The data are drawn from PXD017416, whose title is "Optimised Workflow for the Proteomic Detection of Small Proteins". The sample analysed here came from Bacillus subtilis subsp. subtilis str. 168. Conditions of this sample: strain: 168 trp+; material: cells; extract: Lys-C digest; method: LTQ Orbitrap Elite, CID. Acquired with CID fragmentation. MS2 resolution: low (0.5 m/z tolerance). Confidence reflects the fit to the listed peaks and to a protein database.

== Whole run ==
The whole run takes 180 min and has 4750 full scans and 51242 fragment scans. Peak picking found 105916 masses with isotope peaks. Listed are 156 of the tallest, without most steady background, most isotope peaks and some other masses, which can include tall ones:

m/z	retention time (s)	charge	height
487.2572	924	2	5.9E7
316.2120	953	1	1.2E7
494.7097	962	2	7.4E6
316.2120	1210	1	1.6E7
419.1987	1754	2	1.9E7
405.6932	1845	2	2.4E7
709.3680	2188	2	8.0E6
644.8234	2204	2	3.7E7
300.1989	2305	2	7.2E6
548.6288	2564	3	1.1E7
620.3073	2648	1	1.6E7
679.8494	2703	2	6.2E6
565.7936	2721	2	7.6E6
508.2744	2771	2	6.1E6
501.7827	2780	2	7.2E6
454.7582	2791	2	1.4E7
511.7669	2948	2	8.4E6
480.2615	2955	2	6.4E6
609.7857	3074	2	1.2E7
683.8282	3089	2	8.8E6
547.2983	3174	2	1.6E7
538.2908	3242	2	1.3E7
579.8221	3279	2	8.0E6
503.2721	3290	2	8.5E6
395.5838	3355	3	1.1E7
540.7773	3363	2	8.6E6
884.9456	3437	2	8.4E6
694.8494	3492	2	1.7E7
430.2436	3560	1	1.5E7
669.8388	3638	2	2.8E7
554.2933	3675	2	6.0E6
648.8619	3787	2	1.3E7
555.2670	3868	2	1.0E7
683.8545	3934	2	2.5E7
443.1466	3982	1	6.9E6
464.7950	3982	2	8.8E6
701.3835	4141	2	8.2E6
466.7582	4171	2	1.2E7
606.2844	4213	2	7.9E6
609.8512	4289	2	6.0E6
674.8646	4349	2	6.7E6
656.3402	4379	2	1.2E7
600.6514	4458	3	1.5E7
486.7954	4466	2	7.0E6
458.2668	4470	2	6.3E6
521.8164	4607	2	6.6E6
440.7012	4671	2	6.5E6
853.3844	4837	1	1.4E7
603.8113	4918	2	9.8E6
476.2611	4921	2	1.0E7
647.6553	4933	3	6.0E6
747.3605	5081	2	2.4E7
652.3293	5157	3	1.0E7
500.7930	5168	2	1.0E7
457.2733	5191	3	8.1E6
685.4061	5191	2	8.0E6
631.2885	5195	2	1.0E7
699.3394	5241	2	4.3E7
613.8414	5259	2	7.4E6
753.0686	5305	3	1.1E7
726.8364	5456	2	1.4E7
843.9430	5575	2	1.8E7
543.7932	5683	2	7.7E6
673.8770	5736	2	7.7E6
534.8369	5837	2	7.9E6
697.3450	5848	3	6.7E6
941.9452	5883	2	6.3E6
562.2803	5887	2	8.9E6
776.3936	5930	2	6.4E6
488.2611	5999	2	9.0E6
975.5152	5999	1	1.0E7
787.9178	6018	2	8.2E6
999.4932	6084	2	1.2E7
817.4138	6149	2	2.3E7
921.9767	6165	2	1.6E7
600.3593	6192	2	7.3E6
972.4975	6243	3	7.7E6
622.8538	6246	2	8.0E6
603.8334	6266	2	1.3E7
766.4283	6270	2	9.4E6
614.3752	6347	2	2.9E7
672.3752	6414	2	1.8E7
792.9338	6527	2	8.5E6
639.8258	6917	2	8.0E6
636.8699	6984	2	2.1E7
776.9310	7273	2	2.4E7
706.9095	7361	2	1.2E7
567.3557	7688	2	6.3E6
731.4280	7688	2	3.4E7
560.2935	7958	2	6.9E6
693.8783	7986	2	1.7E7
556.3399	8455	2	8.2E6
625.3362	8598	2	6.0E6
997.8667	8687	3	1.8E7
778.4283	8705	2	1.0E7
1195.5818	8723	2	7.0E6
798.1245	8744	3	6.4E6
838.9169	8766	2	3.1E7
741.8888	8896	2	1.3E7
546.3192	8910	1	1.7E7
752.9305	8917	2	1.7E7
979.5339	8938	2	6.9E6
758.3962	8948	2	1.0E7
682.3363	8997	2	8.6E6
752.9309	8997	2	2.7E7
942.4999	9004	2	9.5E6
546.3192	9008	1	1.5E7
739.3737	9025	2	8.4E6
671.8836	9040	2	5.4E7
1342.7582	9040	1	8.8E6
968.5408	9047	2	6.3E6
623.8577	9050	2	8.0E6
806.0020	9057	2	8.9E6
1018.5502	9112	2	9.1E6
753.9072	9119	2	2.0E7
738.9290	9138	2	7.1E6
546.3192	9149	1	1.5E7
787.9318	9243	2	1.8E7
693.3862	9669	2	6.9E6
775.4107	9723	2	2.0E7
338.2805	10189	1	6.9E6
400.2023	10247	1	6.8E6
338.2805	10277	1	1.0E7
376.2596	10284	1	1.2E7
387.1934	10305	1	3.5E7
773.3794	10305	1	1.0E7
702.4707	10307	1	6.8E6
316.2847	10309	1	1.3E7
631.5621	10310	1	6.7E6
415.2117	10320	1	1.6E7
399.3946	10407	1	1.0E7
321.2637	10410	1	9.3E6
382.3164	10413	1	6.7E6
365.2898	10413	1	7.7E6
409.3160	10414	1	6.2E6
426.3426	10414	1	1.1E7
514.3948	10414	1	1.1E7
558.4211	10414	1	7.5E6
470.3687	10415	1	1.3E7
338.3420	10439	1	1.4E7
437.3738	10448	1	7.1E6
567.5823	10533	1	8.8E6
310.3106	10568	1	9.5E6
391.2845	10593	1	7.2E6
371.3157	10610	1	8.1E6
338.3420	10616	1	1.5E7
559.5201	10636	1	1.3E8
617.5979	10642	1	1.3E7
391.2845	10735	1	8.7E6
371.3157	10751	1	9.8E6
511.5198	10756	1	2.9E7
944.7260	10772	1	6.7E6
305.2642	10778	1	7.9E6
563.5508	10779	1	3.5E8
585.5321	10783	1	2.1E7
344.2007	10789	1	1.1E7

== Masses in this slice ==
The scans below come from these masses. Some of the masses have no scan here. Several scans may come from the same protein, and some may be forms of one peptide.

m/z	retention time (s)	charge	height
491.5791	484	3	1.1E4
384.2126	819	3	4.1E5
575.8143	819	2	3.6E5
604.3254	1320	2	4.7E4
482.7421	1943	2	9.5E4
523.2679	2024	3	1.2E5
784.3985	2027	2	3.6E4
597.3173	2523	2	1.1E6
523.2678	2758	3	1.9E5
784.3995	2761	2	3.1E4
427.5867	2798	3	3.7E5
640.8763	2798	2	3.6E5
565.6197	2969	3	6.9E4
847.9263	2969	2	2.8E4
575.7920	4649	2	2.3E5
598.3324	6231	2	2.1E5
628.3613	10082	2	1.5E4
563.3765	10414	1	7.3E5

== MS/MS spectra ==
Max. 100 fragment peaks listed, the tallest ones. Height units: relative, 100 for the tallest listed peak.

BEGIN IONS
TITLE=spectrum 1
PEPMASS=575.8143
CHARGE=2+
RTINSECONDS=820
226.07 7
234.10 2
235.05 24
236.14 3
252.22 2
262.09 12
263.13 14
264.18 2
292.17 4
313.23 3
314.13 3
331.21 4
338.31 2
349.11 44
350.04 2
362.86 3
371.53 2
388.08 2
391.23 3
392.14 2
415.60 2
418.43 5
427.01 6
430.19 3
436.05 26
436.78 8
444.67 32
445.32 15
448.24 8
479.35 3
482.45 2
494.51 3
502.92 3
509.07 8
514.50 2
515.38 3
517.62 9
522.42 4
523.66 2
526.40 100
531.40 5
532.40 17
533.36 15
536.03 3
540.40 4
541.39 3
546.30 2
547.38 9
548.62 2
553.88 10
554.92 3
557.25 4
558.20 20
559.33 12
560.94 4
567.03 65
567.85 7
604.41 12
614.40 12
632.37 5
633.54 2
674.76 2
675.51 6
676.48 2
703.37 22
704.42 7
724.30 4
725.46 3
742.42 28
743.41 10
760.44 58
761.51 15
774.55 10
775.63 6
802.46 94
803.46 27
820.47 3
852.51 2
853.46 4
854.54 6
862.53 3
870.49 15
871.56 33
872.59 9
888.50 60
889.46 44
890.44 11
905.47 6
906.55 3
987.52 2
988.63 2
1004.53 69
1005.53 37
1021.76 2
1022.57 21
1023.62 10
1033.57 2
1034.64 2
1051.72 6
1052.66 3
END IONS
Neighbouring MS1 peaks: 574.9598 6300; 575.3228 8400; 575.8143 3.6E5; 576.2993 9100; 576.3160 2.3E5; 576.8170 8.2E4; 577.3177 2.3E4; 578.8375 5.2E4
Possible identities: {"VYQGRVVSDK": "confident, 99%"}
Protein: Small ribosomal subunit protein uS17 (rpsQ, P12874)
Identified fragments: y2 (262.09); y3 (349.11); y5 (547.38); y7 (760.44); y8 (888.50); y8^2 (444.67); y9^2 (526.40); b2 (263.13); b3 (391.23); b5 (604.41); b7 (802.46); b9 (1004.53); y3-H2O (331.21); y7-H2O (742.42); y8-H2O (870.49); y9-H2O (1033.57); b9-NH3 (987.52); a2 (235.05); y4 or b4 (448.24); y6 or b6 (703.37); p-H2O^2 (567.03); y3 iso1 (350.04); y7 iso1 (761.51); b7 iso1 (803.46); b9 iso1 (1005.53)

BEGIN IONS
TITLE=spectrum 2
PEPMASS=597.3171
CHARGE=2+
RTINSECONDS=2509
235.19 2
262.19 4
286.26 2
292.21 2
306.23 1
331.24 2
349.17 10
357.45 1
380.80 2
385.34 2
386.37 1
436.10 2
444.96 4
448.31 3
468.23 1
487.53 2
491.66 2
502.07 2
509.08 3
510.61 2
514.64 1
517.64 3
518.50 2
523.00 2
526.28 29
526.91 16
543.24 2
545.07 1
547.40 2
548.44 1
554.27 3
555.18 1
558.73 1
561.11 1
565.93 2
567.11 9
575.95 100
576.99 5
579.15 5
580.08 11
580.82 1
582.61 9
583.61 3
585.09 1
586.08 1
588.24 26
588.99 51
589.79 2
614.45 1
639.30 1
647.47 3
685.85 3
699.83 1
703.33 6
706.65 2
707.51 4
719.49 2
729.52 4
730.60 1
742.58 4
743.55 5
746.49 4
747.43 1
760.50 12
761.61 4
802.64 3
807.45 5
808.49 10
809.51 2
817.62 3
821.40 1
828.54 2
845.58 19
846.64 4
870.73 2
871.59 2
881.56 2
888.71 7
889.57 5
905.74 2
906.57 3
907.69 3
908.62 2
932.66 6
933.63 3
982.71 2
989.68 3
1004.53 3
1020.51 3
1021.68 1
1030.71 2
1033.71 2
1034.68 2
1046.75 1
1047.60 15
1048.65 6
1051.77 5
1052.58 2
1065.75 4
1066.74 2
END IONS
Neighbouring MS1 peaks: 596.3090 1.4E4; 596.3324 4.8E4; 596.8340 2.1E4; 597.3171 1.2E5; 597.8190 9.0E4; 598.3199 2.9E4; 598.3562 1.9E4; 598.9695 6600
Against scan 1, this peptide measures about 43.01 Da heavier. Shared peaks include that scan's y2, y3, y7, y8 and y9^2. Moved by the same mass: scan 1's b5 to 647.47, b7 to 845.58, b9 to 1047.60.
Possible identities: {"[Carbamyl]-VYQGRVVSDK": "fairly confident, 85%", "other": "doubtful, 15%"}
Protein: Small ribosomal subunit protein uS17 (rpsQ, P12874)
Identified fragments: y2 (262.19); y3 (349.17); y4 (448.31); y7 (760.50); y8 (888.71); y9 (1051.77); y9^2 (526.28); b5 (647.47); b6 (746.49); b7 (845.58); b8 (932.66); b9 (1047.60); y7-H2O (742.58); y7-NH3 (743.55); y8-NH3 (871.59); b6-NH3 (729.52); b7-NH3 (828.54); b9-NH3 (1030.71); p-H2O^2 (588.24); b6-NH3 iso1 (730.60); b6 iso1 (747.43); y7 iso1 (761.61); b7 iso1 (846.64); b8 iso1 (933.63); b9 iso1 (1048.65); y9 iso1 (1052.58)

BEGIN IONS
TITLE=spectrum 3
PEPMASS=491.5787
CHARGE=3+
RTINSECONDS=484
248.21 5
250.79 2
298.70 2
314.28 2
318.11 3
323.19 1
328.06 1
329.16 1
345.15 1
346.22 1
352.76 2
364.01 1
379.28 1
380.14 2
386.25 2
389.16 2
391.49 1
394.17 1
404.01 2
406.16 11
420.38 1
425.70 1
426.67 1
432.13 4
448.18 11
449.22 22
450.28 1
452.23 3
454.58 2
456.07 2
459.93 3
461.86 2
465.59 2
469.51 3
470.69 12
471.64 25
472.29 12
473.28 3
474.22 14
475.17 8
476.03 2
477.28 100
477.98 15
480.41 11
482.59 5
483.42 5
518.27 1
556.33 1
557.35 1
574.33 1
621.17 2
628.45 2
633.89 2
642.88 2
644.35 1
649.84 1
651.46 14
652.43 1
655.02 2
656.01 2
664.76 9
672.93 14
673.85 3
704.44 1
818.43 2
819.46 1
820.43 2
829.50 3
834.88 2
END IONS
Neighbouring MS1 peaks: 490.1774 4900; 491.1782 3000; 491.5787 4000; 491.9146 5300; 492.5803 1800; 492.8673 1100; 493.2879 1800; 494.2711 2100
Possible identities: {"[Carbamyl]-KFKAHDENNQAK": "doubtful, 15%", "K[Carbamyl]FKAHDENNQAK": "doubtful, 15%", "KFK[Carbamyl]AHDENNQAK": "doubtful, 10%", "other": "tentative, 60%"}
Positional isomers that this scan does not fully resolve.
Protein: Small ribosomal subunit protein uS17 (rpsQ, P12874), if the peptide is right
Identified fragments (top candidate): y8^2 (477.98); y11^2 (651.46)

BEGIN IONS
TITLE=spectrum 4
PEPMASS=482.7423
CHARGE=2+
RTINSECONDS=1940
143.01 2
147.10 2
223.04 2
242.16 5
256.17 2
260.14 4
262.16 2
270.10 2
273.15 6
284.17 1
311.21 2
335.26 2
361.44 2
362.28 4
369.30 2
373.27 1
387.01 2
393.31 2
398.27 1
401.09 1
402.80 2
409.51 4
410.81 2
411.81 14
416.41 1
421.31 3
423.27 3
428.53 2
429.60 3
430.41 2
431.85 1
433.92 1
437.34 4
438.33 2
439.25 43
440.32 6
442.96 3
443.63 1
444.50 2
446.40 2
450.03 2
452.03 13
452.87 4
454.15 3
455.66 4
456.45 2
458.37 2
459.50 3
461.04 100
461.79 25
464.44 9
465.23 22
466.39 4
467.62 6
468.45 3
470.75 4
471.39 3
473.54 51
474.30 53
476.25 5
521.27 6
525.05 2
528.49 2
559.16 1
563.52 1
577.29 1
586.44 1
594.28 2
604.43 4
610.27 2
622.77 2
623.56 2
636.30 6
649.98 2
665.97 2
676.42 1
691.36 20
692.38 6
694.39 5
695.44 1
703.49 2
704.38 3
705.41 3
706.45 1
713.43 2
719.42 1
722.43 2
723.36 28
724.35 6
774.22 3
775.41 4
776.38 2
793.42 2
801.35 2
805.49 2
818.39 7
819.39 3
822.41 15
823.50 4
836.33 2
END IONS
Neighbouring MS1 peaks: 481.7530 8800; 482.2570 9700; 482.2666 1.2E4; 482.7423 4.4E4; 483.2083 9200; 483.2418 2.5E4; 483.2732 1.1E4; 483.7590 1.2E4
Possible identities: {"[Carbamyl]-VVSDKMDK": "leaning, 80%", "other": "doubtful, 20%"}
Protein: Small ribosomal subunit protein uS17 (rpsQ, P12874), if the peptide is right
Identified fragments: y1 (147.10); y4 (521.27); y5 (636.30); y6 (723.36); y7 (822.41); y7^2 (411.81); b2 (242.16); b7 (818.39); b3-H2O (311.21); b7-NH3 (801.35); p-H2O^2 (473.54); y6 iso1 (724.35); b7 iso1 (819.39); y7 iso1 (823.50)

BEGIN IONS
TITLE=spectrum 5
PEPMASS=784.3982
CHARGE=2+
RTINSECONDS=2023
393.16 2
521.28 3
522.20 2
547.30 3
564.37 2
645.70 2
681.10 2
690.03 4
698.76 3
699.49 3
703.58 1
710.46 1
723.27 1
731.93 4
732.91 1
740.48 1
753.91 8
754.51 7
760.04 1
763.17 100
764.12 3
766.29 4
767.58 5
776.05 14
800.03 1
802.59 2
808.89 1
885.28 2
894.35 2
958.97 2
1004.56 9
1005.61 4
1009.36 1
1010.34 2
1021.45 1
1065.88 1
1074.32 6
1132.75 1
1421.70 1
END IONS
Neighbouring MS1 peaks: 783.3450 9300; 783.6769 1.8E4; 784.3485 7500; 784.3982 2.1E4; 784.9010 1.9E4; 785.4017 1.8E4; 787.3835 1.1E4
Possible identities: {"VYQGRVVSDK[Carbamyl]MDK": "doubtful, 35%", "other": "leaning, 65%"}
Protein: Small ribosomal subunit protein uS17 (rpsQ, P12874), if the peptide is right
Identified fragments: y6 (766.29); b7 (802.59); b9 (1004.56); y4-NH3 (547.30); b9 iso1 (1005.61)

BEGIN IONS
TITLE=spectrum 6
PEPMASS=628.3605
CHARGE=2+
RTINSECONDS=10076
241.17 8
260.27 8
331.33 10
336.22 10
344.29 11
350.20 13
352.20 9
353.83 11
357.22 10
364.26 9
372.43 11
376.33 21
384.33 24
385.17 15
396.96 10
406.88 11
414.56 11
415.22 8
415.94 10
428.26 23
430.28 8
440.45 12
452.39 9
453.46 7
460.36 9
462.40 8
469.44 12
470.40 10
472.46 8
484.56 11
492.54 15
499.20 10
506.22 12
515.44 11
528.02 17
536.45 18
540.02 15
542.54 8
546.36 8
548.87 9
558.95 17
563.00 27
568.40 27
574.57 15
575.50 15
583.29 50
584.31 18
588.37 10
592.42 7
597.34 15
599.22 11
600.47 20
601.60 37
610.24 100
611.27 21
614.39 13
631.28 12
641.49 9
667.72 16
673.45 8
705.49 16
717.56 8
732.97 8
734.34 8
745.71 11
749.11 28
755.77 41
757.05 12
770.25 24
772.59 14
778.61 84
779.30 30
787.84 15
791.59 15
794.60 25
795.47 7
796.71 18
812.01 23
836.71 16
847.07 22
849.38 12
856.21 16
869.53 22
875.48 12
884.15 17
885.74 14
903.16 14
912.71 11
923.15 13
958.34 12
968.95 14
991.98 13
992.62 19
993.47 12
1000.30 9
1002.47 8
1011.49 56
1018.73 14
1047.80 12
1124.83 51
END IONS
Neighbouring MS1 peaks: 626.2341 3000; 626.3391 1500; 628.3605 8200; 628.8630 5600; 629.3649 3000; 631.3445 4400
Possible identities: {"[Carbamyl]-LVEVVEEAVII": "tentative, 40%", "other": "tentative, 60%"}
Protein: Small ribosomal subunit protein uS17 (rpsQ, P12874), if the peptide is right
Identified fragments: y3 (344.29); y4 (415.22); y6 (673.45); y7 (772.59); b5 (583.29); b9 (1011.49); b10 (1124.83); a3 (357.22); b5 iso1 (584.31)

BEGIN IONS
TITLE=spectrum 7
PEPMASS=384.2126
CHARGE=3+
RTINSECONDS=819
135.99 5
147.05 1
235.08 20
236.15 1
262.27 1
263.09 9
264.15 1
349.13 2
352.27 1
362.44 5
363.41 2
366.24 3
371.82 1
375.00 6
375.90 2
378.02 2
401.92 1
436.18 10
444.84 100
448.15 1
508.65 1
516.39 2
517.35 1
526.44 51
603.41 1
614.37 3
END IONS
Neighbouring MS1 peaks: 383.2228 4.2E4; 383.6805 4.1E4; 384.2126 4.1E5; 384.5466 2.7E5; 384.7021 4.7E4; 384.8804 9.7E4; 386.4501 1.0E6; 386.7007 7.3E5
The same neutral mass as scan 1, at another charge and at about the same time. Shared peaks include scan 1's b2, y8^2 and y9^2.
Possible identities: {"VYQGRVVSDK": "confident, 99%"}
Protein: Small ribosomal subunit protein uS17 (rpsQ, P12874)
Identified fragments: y8^2 (444.84); y9^2 (526.44); b2 (263.09); a2 (235.08); imm. Y (135.99)

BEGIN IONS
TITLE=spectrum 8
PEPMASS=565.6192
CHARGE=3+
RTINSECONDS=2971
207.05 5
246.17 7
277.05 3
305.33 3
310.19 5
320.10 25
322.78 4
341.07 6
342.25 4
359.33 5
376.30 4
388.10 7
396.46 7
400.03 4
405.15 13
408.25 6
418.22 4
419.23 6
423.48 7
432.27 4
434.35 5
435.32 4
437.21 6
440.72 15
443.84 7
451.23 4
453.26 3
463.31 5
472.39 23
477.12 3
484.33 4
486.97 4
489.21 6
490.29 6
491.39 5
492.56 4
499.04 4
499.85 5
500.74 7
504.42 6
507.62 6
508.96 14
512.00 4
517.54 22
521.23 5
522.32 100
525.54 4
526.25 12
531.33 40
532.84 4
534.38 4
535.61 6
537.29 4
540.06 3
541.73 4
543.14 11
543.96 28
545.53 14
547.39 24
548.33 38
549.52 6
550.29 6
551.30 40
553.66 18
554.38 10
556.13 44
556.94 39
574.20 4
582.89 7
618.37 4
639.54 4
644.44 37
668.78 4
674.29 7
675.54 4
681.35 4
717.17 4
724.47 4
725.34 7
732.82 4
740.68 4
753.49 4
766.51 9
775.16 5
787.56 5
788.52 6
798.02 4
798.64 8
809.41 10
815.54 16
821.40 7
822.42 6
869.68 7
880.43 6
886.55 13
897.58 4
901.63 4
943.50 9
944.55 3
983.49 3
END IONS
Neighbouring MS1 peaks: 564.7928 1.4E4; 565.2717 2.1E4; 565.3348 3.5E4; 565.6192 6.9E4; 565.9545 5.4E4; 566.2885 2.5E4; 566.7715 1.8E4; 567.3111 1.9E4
Possible identities: {"AHDENNQAK[Carbamyl]IGDIVK": "fairly confident, 90%"}
Protein: Small ribosomal subunit protein uS17 (rpsQ, P12874)
Identified fragments: y2 (246.17); y3 (359.33); y5 (531.33); y6 (644.44); y7 (815.54); y8 (886.55); y8^2 (443.84); b4 (453.26); b6 (681.35); b7 (809.41); b7^2 (405.15); b8 (880.43); b8^2 (440.72); b9^2 (526.25)

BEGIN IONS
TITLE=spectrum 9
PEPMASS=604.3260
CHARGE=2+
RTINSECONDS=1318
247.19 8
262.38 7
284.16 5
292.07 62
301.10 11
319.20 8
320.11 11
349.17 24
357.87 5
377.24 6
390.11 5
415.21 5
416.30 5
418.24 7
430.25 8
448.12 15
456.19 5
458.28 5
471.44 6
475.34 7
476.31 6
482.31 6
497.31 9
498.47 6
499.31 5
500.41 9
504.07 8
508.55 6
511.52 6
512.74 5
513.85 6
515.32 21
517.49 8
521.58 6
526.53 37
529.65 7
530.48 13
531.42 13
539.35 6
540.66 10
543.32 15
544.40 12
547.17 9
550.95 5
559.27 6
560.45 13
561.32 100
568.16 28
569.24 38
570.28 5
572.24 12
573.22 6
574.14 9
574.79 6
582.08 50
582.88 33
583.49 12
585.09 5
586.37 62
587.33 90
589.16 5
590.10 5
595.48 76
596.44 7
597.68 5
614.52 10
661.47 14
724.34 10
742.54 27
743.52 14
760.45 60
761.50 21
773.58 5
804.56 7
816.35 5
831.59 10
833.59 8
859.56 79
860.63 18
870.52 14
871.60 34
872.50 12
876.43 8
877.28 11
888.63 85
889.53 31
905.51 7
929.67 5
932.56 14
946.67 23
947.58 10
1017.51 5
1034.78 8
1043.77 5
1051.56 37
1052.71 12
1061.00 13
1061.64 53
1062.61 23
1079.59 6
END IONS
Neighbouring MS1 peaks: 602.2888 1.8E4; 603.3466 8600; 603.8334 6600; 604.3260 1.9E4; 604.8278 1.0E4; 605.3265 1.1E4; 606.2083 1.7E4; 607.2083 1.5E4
Relative to scan 1, this peptide measures about 57.02 Da heavier. The peaks in common include that scan's y3, y5, y7, y8 and y9^2. Moved by the same mass: scan 1's b2 to 320.11, b5 to 661.47, b7 to 859.56, b9 to 1061.64.
Possible identities: {"[Carbamidomethyl]-VYQGRVVSDK": "fairly confident, 90%"}
Protein: Small ribosomal subunit protein uS17 (rpsQ, P12874)
Identified fragments: y3 (349.17); y5 (547.17); y7 (760.45); y8 (888.63); y9 (1051.56); y9^2 (526.53); b2 (320.11); b5 (661.47); b7 (859.56); b8 (946.67); b9 (1061.64); y8-H2O (870.52); a2 (292.07); b3-H2O or y4-H2O (430.25); y4 or b3 (448.12); b6-H2O or y7-H2O (742.54); p-H2O^2 (595.48); y7 iso1 (761.50); b7 iso1 (860.63); y8 iso1 (889.53); b8 iso1 (947.58); y9 iso1 (1052.71); b9 iso1 (1062.61)

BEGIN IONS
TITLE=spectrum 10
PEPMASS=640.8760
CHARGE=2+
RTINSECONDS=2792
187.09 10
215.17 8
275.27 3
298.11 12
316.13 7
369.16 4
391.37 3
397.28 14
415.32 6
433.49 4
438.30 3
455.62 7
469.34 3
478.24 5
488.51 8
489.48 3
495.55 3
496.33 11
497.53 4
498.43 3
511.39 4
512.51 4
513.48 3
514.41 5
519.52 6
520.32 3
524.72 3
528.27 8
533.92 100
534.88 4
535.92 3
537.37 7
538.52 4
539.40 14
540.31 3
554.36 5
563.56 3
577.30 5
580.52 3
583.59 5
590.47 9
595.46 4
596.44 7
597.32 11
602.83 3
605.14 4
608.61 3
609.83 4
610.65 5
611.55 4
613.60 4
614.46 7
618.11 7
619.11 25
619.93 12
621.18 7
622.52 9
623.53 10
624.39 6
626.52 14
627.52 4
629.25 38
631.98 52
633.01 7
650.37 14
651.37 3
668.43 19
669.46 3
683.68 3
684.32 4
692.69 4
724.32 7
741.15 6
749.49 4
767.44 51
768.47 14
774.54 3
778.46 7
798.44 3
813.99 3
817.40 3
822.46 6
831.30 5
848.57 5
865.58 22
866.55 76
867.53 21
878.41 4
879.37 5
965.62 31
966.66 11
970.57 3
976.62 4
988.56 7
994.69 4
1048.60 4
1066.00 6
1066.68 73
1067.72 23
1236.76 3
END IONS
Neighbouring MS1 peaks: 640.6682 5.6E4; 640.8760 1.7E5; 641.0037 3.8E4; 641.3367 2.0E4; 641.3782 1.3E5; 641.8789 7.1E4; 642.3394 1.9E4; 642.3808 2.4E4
Possible identities: {"TITVVVETYKK": "confident, 99%"}
Protein: Small ribosomal subunit protein uS17 (rpsQ, P12874)
Identified fragments: y2 (275.27); y3 (438.30); y4 (539.40); y5 (668.43); y6 (767.44); y7 (866.55); y8 (965.62); y9 (1066.68); y9^2 (533.92); y10^2 (590.47); b2 (215.17); b4 (415.32); b5 (514.41); y5-H2O (650.37); y6-H2O (749.49); y7-H2O (848.57); y9-H2O (1048.60); b3-H2O (298.11); b4-H2O (397.28); b5-H2O (496.33); b6-H2O (595.46); b9-H2O (988.56); a2 (187.09); p-H2O^2 (631.98); b5-H2O iso1 (497.53); y4 iso1 (540.31); y5 iso1 (669.46); y6 iso1 (768.47); y7 iso1 (867.53); y8 iso1 (966.66); y9 iso1 (1067.72)

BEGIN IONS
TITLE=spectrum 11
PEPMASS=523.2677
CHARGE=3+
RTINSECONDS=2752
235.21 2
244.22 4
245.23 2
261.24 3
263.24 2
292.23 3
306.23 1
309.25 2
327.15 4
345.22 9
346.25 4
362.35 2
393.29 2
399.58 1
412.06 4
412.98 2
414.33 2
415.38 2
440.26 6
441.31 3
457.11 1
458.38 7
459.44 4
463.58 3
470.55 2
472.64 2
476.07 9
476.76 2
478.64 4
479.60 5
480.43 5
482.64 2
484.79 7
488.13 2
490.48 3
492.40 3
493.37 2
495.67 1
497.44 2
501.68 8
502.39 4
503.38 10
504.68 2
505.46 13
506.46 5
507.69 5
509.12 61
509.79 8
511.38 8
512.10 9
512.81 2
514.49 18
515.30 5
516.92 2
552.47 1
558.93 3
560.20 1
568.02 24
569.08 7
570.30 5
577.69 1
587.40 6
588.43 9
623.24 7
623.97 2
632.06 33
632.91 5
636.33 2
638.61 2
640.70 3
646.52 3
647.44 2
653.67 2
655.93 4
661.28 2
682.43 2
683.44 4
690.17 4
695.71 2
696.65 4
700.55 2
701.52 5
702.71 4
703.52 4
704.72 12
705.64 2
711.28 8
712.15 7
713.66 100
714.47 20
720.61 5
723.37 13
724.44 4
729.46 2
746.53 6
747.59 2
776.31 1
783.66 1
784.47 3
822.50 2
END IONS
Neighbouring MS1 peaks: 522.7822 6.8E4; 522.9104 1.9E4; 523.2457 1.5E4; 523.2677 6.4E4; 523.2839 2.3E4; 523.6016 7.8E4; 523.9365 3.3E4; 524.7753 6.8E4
Against scan 2, this peptide measures about 374.16 Da heavier. Recurring here: scan 2's b6. Shifted by that mass, divided by the ion's charge: that scan's y3 to 723.37 (y6 here), y4 to 822.50 (y7 here), y9^2 to 713.66 (y12^2 here).
Possible identities: {"[Carbamyl]-VYQGRVVSDKMDK": "fairly confident, 85%", "other": "doubtful, 15%"}
Protein: Small ribosomal subunit protein uS17 (rpsQ, P12874)
Identified fragments: y6 (723.37); y7 (822.50); y10^2 (568.02); y11^2 (632.06); y12^2 (713.66); y12^3 (476.07); b6 (746.53); b10^2 (588.43); b12^2 (711.28); y4-H2O (503.38); y6 iso1 (724.44); b6 iso1 (747.59)

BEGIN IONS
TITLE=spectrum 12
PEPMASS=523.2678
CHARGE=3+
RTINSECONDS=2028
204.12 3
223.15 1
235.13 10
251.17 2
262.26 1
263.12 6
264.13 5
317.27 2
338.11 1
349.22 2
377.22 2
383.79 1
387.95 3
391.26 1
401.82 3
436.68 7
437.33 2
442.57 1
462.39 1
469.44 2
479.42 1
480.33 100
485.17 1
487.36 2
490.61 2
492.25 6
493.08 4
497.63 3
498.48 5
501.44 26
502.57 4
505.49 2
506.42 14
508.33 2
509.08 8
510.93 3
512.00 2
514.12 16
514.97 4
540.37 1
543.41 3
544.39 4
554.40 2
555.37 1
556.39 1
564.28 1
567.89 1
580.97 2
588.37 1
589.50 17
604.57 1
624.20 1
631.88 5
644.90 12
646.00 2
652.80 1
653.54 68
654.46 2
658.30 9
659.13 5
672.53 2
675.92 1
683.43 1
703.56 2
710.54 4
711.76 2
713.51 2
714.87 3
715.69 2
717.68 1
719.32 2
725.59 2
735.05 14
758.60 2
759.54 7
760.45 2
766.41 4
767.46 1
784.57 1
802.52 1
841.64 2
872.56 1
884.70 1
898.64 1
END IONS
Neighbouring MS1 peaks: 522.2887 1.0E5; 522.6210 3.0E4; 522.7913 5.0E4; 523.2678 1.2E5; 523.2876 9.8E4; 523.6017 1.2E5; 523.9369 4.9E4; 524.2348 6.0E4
Compared with scan 7, this peptide measures about 417.17 Da heavier. The peaks in common include that scan's b2. Moved by the same mass, divided by the ion's charge: that scan's y8^2 to 653.54 (y11^2 here), y9^2 to 735.05 (y12^2 here).
Possible identities: {"VYQGRVVSDK[Carbamyl]MDK": "leaning, 80%", "other": "doubtful, 20%"}
Protein: Small ribosomal subunit protein uS17 (rpsQ, P12874), if the peptide is right
Identified fragments: y6 (766.41); y10^2 (589.50); y11^2 (653.54); y12^2 (735.05); b2 (263.12); b7^2 (401.82); a2 (235.13); y6 iso1 (767.46)

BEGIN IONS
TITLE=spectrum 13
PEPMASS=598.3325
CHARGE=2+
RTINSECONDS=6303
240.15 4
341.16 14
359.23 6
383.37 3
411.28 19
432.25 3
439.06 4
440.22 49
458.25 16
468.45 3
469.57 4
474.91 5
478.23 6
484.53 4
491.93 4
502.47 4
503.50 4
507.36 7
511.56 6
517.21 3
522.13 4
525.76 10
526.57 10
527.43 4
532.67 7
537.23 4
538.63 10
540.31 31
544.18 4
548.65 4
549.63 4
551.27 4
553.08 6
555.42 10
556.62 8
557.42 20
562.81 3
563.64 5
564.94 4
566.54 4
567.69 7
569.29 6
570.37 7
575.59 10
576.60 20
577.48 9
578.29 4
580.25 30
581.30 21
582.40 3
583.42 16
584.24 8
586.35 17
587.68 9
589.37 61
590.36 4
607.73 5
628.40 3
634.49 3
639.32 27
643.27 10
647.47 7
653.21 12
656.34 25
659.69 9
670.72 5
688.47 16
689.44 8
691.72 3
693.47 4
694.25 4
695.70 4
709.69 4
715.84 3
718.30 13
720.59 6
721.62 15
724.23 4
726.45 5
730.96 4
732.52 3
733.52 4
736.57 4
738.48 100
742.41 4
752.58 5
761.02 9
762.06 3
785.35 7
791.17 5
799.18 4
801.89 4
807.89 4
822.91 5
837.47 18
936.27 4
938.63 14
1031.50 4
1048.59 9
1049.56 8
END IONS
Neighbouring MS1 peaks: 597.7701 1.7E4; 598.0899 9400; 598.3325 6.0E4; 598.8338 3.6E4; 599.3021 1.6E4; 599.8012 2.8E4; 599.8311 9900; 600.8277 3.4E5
Possible identities: {"[Carbamyl]-TITVVVETYK": "fairly confident, 90%"}
Protein: Small ribosomal subunit protein uS17 (rpsQ, P12874)
Identified fragments: y3 (411.28); y4 (540.31); y5 (639.32); y6 (738.48); y7 (837.47); y8 (938.63); b3 (359.23); b4 (458.25); b5 (557.42); b6 (656.34); b2-H2O (240.15); b3-H2O (341.16); b4-H2O (440.22); b9-H2O (1031.50); p-H2O^2 (589.37)

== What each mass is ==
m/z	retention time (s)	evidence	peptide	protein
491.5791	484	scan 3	[Carbamyl]-KFKAHDENNQAK (only a guess)	rpsQ, if the peptide is right
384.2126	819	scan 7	VYQGRVVSDK	rpsQ
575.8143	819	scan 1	VYQGRVVSDK	rpsQ
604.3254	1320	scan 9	[Carbamidomethyl]-VYQGRVVSDK	rpsQ
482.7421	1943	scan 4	[Carbamyl]-VVSDKMDK (uncertain)	rpsQ, if the peptide is right
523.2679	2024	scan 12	VYQGRVVSDK[Carbamyl]MDK (uncertain)	rpsQ, if the peptide is right
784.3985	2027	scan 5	VYQGRVVSDK[Carbamyl]MDK (only a guess)	rpsQ, if the peptide is right
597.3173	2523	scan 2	[Carbamyl]-VYQGRVVSDK	rpsQ
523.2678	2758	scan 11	[Carbamyl]-VYQGRVVSDKMDK	rpsQ
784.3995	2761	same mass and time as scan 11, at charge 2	[Carbamyl]-VYQGRVVSDKMDK	rpsQ
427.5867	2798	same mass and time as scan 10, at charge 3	TITVVVETYKK	rpsQ
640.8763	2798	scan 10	TITVVVETYKK	rpsQ
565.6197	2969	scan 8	AHDENNQAK[Carbamyl]IGDIVK	rpsQ
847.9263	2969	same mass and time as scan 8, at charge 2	AHDENNQAK[Carbamyl]IGDIVK	rpsQ
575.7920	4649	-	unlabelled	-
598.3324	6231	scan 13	[Carbamyl]-TITVVVETYK	rpsQ
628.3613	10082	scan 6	[Carbamyl]-LVEVVEEAVII (only a guess)	rpsQ, if the peptide is right
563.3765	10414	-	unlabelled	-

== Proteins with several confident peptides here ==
- Scans 1, 2, 7, 8, 9, 10, 11 and 13: 5 peptides of Small ribosomal subunit protein uS17 (rpsQ, P12874). These scans cover residues 9-32 and 48-62 of its 87 residues. Scans 3, 4, 5, 6 and 12 may belong here too.